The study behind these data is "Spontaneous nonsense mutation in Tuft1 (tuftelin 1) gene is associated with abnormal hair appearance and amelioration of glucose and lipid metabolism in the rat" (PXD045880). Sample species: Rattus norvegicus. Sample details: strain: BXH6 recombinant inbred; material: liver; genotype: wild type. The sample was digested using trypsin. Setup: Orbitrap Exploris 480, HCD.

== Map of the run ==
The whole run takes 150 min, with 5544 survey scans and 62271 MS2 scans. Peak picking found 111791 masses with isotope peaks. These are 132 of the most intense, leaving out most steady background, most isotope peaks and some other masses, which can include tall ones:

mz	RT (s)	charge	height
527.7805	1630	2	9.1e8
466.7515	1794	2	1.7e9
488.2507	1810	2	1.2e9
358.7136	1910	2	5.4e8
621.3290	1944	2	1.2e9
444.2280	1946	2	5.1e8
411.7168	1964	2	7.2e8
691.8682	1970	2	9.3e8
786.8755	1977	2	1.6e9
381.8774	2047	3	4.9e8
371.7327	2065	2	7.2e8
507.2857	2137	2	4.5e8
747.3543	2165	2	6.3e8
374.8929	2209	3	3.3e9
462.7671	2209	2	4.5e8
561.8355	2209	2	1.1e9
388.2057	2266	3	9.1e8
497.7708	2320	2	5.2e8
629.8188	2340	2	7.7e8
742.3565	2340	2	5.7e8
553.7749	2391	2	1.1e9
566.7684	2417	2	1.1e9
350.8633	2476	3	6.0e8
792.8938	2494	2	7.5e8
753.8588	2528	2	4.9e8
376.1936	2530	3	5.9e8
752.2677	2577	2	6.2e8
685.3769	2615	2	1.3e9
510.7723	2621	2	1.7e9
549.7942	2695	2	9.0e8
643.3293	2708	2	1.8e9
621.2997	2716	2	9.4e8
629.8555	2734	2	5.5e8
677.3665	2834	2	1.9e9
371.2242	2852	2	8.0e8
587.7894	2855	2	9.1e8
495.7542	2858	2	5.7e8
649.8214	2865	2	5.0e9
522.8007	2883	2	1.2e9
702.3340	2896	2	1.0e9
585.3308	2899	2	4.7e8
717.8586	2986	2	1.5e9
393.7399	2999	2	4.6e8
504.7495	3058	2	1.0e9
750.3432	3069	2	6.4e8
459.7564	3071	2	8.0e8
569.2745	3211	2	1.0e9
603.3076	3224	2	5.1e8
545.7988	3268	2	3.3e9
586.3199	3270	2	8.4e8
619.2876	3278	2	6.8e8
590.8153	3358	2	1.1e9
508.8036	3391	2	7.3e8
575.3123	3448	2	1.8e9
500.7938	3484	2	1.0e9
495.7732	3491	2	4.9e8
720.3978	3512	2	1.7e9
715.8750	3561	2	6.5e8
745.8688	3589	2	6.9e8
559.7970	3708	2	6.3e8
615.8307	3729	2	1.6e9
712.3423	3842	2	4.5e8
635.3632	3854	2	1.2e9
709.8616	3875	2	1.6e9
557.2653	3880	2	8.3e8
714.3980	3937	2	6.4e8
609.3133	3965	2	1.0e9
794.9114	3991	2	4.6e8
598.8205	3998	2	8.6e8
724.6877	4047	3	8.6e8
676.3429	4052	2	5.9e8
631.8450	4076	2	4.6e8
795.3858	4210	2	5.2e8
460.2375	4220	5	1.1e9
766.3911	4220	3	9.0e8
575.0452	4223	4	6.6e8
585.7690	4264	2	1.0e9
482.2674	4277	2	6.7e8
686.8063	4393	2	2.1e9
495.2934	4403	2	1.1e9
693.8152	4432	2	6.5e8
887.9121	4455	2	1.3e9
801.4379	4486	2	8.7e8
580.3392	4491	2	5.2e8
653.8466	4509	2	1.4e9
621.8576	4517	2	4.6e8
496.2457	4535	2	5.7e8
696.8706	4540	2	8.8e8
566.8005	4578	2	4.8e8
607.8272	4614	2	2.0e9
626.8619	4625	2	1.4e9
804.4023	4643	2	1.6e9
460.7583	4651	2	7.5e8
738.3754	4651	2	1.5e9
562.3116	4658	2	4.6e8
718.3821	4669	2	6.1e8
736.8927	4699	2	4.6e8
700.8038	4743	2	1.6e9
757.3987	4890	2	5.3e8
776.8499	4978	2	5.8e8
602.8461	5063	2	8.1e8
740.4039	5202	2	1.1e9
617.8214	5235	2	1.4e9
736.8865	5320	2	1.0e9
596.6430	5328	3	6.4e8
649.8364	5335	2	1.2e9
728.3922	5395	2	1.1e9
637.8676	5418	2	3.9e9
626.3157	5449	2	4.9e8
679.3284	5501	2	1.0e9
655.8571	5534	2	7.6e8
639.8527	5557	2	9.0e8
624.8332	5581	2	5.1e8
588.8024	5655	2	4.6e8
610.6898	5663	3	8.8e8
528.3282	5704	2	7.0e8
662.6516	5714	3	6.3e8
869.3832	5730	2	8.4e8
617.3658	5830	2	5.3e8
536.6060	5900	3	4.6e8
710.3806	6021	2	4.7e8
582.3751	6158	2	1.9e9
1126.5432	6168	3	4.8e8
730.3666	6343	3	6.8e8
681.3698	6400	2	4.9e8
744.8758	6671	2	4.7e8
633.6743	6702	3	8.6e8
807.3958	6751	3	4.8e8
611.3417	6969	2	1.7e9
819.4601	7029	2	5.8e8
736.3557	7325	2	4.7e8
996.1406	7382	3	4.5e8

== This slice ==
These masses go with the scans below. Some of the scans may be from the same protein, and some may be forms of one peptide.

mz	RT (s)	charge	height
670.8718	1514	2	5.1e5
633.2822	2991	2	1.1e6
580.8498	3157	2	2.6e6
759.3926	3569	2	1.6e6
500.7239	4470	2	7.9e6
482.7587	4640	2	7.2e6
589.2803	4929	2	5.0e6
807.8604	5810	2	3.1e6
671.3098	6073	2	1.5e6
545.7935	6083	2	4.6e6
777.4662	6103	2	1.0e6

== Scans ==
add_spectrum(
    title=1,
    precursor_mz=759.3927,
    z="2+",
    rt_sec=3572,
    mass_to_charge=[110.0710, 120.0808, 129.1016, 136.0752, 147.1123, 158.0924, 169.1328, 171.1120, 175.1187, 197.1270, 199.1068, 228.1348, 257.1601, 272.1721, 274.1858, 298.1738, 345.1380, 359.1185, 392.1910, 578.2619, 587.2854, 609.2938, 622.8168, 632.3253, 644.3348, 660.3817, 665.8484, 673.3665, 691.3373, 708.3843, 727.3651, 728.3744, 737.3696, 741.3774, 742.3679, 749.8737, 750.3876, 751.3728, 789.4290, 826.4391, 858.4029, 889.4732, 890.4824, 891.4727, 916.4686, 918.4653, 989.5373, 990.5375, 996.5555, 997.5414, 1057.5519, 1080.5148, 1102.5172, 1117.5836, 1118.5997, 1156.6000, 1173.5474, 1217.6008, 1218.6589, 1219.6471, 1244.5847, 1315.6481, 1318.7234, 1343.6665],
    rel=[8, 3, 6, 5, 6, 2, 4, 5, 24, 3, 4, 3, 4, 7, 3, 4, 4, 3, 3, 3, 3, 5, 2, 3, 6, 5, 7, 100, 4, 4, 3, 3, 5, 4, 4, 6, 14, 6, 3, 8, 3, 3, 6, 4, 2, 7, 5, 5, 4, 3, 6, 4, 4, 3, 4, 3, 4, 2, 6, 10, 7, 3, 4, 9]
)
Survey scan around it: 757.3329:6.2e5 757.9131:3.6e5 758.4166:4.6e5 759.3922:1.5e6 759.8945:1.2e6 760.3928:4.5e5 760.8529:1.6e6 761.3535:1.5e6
Candidates, best first:
  GDTAVREELMAAVR - 99%
Source protein: 26S proteasome non-ATPase regulatory subunit 6 (Psmd6, Q6PCT9)
Interpreted peaks: y12(2+) 673.37 | y1 175.12 | parent-H2O(2+) 750.39 | b13 1343.67 | y8 918.47 | b12 1244.58 | y9-NH3 1057.55 | internal AV 171.11 | y6 660.38 | y2-NH3 257.16 | b10 1102.52 | b11 1173.55 | b4 345.14 | y7 789.43 | y2 274.19 | y10-NH3 1156.60 | b11(2+) 587.29 | b8 858.40 | y1-NH3 158.09

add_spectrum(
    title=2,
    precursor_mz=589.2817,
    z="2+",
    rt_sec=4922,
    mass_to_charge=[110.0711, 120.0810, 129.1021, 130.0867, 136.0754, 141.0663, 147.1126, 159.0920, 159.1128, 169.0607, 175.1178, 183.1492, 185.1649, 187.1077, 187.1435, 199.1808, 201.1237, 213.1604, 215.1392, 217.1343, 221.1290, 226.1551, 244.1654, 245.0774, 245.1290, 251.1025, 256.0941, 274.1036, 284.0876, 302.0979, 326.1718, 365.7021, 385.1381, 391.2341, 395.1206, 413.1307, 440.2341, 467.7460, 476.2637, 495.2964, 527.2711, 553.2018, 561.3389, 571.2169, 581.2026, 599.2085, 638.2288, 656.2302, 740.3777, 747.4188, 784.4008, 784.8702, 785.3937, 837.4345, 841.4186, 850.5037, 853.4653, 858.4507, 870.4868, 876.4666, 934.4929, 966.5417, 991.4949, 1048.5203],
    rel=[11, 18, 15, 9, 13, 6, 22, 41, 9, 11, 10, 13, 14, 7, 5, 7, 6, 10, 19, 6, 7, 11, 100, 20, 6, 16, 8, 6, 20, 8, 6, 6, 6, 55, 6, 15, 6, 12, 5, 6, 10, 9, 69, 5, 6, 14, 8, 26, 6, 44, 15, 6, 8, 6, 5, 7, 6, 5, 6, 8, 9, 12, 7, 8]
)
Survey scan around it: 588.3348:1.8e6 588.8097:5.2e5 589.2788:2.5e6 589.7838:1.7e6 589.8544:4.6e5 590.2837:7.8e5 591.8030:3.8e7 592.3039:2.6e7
Candidates, best first:
  EGDEWGIFPK - 99%
Source protein: Peptidyl-prolyl cis-trans isomerase D (Ppid, Q6DGG0)
Interpreted peaks: y2 244.17 | y5 561.34 | y3 391.23 | y6 747.42 | imm. W 159.09 | b6-H2O 656.23 | y1 147.11 | b3-H2O 284.09 | internal DE 245.08 | imm. F 120.08 | b4-H2O 413.13 | y1-H2O 129.10 | b5-H2O 599.21 | y2-H2O 226.16 | b2-H2O 169.06 | y1-NH3 130.09 | b3 302.10 | y7 876.47 | y8 991.49 | internal FP-CO 217.13 | a3 274.10 | y6-NH3(2+) 365.70 | internal FP 245.13 | y7-H2O 858.45

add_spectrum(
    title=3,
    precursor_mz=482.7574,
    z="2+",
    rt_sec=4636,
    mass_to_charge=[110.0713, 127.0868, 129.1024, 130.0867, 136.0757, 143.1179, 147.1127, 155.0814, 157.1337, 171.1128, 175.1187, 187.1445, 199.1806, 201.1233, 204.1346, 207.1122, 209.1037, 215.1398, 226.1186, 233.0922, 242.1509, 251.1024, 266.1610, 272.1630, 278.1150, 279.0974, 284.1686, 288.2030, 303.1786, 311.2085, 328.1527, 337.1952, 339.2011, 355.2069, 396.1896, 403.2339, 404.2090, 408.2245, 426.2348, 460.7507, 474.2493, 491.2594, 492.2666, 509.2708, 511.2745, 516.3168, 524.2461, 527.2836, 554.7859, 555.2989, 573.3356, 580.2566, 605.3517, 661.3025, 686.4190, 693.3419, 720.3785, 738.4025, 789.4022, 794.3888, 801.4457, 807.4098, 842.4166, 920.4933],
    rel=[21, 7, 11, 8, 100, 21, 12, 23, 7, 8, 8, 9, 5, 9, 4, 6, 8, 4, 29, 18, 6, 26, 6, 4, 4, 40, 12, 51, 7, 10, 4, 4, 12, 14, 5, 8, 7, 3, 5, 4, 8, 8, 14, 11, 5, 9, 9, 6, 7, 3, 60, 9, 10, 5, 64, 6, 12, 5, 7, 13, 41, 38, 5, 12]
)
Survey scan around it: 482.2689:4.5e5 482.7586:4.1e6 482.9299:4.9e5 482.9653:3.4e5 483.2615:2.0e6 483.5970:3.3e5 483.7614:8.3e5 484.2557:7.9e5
Candidates, best first:
  GLTLNC[Methylthio]LGK - 90%
Source protein: N(alpha)-acetyltransferase 15, NatA auxiliary subunit (Naa15, D3ZD89)
Interpreted peaks: a2 143.12 | y7 794.39 | y1 147.11 | y1-H2O 129.10 | y5 580.26 | y1-NH3 130.09 | b2 171.11 | y6 693.34 | y2 204.13 | b3 272.16

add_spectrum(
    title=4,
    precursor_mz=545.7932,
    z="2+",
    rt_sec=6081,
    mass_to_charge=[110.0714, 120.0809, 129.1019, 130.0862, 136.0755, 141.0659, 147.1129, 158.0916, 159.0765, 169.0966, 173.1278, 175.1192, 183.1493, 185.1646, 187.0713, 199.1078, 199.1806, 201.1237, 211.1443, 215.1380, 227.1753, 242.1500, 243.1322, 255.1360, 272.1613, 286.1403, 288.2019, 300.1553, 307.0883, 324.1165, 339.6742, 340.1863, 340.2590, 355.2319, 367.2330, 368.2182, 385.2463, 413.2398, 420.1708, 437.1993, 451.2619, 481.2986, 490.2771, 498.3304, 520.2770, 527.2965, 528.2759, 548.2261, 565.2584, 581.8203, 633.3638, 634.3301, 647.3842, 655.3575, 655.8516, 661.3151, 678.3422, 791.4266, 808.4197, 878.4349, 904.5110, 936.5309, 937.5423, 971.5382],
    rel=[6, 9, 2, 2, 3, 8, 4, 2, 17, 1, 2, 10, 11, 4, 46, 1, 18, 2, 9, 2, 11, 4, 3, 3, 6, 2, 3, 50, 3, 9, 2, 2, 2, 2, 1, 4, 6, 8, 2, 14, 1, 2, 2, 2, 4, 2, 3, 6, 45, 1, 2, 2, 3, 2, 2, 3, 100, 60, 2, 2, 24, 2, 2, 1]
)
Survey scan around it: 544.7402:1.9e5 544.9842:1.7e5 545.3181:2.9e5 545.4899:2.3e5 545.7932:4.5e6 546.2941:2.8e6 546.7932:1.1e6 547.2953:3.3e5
Candidates, best first:
  GELLLQLC[Methylthio]R - 99%
Source protein: N(alpha)-acetyltransferase 15, NatA auxiliary subunit (Naa15, D3ZD89)
Interpreted peaks: y5 678.34 | y6 791.43 | b3 300.16 | b2 187.07 | y4 565.26 | y7 904.51 | internal LL-CO 199.18 | a2 159.08 | y3 437.20 | internal LL 227.18 | y1 175.12 | y2 324.12 | b4 413.24 | y4-NH3 548.23 | a4 385.25 | a3 272.16 | internal LQ 242.15 | y5-NH3 661.32 | y2-NH3 307.09 | internal EL 243.13 | internal EL-CO 215.14 | internal LLQ 355.23 | y5(2+) 339.67 | y3-NH3 420.17 | internal LLL 340.26 | y1-NH3 158.09

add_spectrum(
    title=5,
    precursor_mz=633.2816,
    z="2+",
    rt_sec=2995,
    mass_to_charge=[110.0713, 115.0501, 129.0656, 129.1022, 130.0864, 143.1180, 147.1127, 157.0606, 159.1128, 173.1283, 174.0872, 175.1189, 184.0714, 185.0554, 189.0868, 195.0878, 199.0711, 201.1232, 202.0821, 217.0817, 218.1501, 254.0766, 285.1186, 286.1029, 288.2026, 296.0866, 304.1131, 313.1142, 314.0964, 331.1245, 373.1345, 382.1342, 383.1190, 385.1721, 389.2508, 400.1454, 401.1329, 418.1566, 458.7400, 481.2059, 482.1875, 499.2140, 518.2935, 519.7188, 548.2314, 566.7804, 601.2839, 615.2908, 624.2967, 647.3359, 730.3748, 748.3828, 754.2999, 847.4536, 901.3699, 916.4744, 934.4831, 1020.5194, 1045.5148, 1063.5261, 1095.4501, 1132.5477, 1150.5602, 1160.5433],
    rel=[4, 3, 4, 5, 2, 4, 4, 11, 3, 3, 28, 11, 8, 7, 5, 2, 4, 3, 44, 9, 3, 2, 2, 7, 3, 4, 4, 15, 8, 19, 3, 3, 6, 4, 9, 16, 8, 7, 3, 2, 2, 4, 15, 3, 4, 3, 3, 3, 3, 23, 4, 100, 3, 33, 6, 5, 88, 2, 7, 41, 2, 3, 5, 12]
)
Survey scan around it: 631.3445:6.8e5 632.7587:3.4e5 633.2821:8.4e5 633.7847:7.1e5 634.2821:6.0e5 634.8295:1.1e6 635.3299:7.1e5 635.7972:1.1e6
Candidates, best first:
  GIGHFC[Methylthio]QQMAK - 90%
Source protein: Serine dehydratase-like (Sdsl, A0A6N3IN21)
Interpreted peaks: y7 901.37 | y1-H2O 129.10 | y1 147.11 | imm. H 110.07 | y9(2+) 548.23 | a2 143.12 | y2-NH3 201.12 | y2 218.15 | y8(2+) 519.72 | y6 754.30 | y9 1095.45 | y1-NH3 130.09

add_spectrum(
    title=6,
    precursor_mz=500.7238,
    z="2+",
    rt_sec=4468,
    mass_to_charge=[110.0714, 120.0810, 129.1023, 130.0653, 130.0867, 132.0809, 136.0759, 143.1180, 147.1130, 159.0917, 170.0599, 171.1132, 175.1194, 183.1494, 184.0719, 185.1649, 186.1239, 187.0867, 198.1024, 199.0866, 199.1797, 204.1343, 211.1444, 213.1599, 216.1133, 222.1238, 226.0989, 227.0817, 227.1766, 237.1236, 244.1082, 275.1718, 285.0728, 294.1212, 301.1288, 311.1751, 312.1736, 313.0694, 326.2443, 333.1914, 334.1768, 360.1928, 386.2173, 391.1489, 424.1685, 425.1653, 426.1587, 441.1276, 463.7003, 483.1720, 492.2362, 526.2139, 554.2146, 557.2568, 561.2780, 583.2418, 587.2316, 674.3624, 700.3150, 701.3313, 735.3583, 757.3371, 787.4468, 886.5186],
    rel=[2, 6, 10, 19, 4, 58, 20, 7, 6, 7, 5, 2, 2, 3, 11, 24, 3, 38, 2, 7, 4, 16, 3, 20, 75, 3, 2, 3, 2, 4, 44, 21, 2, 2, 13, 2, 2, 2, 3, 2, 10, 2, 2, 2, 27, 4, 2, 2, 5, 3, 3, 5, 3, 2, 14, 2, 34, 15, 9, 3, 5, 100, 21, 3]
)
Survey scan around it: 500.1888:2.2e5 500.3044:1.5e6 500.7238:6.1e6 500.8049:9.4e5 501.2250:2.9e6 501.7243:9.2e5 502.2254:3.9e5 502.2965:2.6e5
Candidates, best first:
  GWGLYC[Methylthio]AGK - 99%
Source protein: Sepiapterin reductase (Spr, P18297)
Interpreted peaks: y7 757.34 | a2 216.11 | b2 244.11 | y5 587.23 | y4 424.17 | y3 275.17 | imm. Y 136.08 | y2 204.13 | b3 301.13 | y1-H2O 129.10 | internal GLY 334.18 | y6 700.32 | imm. W 159.09 | internal GL-CO 143.12 | y1 147.11 | y8-NH3(2+) 463.70 | y1-NH3 130.09 | y2-H2O 186.12 | internal GLYC[Methylthio] 483.17 | internal GL 171.11 | internal YC[Methylthio] 313.07 | b2-H2O 226.10 | y5(2+) 294.12 | internal YC[Methylthio]-CO 285.07 | internal YC[Methylthio]AG 441.13
Likely also present: IVILGGNWK/2 at m/z 500.30, with b2 213.16 | b3 326.24 | y2 333.19 | y5 561.28 | y6 674.36 | y7 787.45 | y8 886.52

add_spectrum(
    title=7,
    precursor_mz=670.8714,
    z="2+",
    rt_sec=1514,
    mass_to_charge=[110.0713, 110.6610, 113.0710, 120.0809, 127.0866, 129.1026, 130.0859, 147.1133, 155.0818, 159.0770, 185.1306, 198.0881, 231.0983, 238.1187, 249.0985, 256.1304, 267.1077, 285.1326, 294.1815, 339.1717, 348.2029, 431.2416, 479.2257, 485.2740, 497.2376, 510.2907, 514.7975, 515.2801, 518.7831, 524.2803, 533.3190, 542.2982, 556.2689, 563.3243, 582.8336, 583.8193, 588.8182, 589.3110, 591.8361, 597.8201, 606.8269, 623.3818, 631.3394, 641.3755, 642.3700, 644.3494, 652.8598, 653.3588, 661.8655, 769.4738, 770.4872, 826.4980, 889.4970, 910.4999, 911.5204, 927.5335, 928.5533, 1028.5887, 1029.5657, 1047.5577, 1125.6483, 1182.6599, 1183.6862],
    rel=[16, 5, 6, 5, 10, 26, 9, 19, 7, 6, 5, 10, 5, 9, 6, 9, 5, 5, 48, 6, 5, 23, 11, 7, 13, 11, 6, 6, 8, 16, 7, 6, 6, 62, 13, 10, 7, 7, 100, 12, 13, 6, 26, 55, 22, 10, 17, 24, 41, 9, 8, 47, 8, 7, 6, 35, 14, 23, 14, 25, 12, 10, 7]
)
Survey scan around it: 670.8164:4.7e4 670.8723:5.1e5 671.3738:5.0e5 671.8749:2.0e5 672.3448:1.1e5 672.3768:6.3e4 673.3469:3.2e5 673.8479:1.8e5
Candidates, best first:
  GTGPTTGKPLHFK - 99%
Source protein: Peptidyl-prolyl cis-trans isomerase D (Ppid, Q6DGG0)
Interpreted peaks: y11(2+) 591.84 | y10(2+) 563.32 | y5 641.38 | y2 294.18 | y7 826.50 | parent-H2O(2+) 661.87 | y8 927.53 | y1-H2O 129.10 | b11 1047.56 | y9 1028.59 | y3 431.24 | y12(2+) 642.37 | y1 147.11 | imm. H 110.07 | b11(2+) 524.28 | b11-H2O 1029.57 | y11-H2O(2+) 582.83 | b6-H2O 497.24 | b12(2+) 597.82 | y10 1125.65 | b3-H2O 198.09 | y11 1182.66 | internal GP-CO 127.09 | internal TGP 256.13 | internal TGP-H2O 238.12 | y1-NH3 130.09 | y6 769.47 | b12-NH3(2+) 589.31 | b12-H2O(2+) 588.82 | internal GP 155.08 | b10 910.50 | internal PTTGK 485.27 | b11-H2O(2+) 515.28 | b2 159.08 | y9(2+) 514.80 | imm. F 120.08 | internal PLH 348.20 | internal HF 285.13

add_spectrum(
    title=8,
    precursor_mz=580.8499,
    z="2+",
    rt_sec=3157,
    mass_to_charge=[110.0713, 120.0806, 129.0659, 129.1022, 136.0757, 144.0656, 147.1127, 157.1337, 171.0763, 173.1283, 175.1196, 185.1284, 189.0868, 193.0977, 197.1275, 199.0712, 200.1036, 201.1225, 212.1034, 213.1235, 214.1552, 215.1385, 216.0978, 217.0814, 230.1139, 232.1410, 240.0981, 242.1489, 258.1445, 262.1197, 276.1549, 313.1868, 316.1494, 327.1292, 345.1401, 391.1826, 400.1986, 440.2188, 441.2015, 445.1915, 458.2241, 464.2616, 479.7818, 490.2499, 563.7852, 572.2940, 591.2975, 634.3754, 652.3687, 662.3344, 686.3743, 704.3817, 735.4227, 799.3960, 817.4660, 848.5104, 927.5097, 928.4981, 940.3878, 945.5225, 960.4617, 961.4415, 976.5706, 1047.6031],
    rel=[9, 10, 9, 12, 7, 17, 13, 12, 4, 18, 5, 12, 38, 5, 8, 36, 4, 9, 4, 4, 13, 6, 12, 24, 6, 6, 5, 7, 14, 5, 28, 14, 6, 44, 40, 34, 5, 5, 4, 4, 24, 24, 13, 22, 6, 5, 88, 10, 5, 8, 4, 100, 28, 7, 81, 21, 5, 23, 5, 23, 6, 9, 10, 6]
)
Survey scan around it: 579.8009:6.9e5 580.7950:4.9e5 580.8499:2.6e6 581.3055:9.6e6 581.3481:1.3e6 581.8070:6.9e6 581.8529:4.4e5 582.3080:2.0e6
Candidates, best first:
  LAQLTTATLTK - 90%
Source protein: Vacuolar protein sorting 13 homolog A (Vps13a, A0A8I5ZVN0)
Interpreted peaks: y7 735.42 | y8 848.51 | b3 313.19 | y9-H2O(2+) 479.78 | y1 147.11 | y1-H2O 129.10 | a2 157.13 | b2 185.13 | y9 976.57 | y6 634.38 | y10 1047.60

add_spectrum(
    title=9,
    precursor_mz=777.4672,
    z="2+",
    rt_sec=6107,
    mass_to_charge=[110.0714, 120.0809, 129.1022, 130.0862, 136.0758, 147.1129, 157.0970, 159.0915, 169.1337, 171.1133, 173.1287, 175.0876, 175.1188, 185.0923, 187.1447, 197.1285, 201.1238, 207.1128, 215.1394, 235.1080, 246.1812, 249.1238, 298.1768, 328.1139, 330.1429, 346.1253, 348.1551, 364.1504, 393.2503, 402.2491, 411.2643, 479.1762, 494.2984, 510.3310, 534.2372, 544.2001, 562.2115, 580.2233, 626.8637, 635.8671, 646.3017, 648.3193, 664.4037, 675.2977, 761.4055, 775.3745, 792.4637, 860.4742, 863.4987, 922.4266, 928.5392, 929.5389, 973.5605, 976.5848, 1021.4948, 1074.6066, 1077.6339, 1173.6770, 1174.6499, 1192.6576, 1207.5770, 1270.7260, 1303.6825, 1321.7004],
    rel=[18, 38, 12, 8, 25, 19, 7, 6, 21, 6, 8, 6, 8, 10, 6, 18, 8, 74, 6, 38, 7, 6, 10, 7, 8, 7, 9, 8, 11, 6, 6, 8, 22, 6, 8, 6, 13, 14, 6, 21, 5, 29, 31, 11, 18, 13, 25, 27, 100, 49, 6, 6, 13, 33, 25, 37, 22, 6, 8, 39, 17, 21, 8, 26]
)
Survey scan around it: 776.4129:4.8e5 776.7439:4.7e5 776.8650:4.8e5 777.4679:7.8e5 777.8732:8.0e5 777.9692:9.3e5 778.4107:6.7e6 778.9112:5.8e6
Candidates, best first:
  LGIPVTIVLPESTSK - 99%
Source protein: Serine dehydratase-like (Sdsl, A0A6N3IN21)
Interpreted peaks: y10 1074.61 | y6 648.32 | y8 860.47 | y12 1270.73 | y12(2+) 635.87 | y1 147.11 | y7 761.41 | y9 973.56 | y1-H2O 129.10 | y1-NH3 130.09 | y5-NH3 534.24 | y12-H2O(2+) 626.86 | b2 171.11 | y11 1173.68

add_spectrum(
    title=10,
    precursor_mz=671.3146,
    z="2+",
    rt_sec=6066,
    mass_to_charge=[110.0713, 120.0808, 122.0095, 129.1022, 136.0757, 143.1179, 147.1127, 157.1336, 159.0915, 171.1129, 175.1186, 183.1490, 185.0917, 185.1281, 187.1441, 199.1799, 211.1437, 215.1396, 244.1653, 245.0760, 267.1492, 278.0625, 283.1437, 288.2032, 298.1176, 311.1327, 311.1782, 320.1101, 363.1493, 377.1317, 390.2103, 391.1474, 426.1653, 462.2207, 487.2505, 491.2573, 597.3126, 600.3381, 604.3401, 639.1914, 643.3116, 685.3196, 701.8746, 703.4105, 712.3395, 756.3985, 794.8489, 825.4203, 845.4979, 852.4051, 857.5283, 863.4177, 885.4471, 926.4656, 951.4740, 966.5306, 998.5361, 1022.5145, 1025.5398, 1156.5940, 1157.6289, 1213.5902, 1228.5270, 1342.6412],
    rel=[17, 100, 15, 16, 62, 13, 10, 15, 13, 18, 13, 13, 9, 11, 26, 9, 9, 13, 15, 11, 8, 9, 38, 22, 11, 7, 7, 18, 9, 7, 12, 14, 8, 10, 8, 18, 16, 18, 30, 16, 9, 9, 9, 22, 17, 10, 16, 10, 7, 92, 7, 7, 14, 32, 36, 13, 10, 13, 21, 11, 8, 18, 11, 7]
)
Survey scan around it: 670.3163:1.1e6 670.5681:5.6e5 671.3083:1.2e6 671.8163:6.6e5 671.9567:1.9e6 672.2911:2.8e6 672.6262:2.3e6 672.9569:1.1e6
Candidates, best first:
  LGC[Methylthio]AVC[Methylthio]VLTGASR - 99%
Source protein: Sepiapterin reductase (Spr, P18297)
Interpreted peaks: y8 852.41 | y9 951.47 | y6 604.34 | y7 703.41 | y5 491.26 | b3 320.11 | b2 171.11 | b4 391.15 | a2 143.12 | y10 1022.51 | y1 175.12 | y4 390.21 | y12 1228.53 | internal GC[Methylthio]A 278.06 | a4 363.15 | internal GC[Methylthio]AV 377.13

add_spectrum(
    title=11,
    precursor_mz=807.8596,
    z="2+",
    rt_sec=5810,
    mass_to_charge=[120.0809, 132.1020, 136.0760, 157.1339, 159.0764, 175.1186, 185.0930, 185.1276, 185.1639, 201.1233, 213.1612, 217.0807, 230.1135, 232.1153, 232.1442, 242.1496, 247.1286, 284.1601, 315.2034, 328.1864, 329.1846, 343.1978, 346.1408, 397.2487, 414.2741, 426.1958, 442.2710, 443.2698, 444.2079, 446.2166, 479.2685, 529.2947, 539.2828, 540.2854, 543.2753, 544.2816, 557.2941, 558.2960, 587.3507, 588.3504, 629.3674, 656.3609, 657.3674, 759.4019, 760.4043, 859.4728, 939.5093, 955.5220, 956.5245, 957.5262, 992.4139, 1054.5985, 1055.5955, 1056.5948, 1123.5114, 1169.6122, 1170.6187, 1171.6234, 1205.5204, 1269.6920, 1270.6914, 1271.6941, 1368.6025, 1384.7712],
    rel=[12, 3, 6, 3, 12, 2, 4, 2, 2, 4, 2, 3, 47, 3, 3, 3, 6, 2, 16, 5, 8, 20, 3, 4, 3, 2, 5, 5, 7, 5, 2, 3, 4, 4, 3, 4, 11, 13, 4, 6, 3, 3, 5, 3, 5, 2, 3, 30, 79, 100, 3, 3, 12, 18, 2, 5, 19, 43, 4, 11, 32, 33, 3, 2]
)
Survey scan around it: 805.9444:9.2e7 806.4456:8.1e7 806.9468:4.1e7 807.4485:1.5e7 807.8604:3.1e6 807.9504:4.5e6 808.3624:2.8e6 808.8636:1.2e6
Candidates, best first:
  DTFQSGAHVDFYDI - 90%
Source protein: Sepiapterin reductase (Spr, P18297)
Interpreted peaks: imm. F 120.08 | imm. Y 136.08 | y2 247.13 | b11 1205.52 | b3-H2O 346.14 | b2 217.08 | y1 132.10 | b12 1368.60 | y10 1123.51

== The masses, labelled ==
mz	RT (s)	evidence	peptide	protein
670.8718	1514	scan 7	GTGPTTGKPLHFK	Ppid
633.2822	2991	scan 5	GIGHFC[Methylthio]QQMAK	Sdsl
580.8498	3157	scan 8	LAQLTTATLTK	Vps13a
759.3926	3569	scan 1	GDTAVREELMAAVR	Psmd6
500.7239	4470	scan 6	GWGLYC[Methylthio]AGK	Spr
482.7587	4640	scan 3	GLTLNC[Methylthio]LGK	Naa15
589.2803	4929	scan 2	EGDEWGIFPK	Ppid
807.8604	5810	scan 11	DTFQSGAHVDFYDI	Spr
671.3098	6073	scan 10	LGC[Methylthio]AVC[Methylthio]VLTGASR	Spr
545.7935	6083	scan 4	GELLLQLC[Methylthio]R	Naa15
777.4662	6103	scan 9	LGIPVTIVLPESTSK	Sdsl

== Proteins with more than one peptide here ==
- Scans 2 and 7: 2 peptides of Peptidyl-prolyl cis-trans isomerase D (Ppid, Q6DGG0). These scans cover residues 57-69 and 186-195 of its 370 residues.
- Scans 3 and 4: 2 peptides of N(alpha)-acetyltransferase 15, NatA auxiliary subunit (Naa15, D3ZD89). These scans cover residues 53-61 and 231-239 of its 865 residues.
- Scans 5 and 9: 2 peptides of Serine dehydratase-like (Sdsl, A0A6N3IN21). These scans cover residues 51-61 and 86-100 of its 329 residues.
- Scans 6, 10 and 11: 3 peptides of Sepiapterin reductase (Spr, P18297). These scans cover residues 6-18, 167-175 and 249-262 of its 262 residues.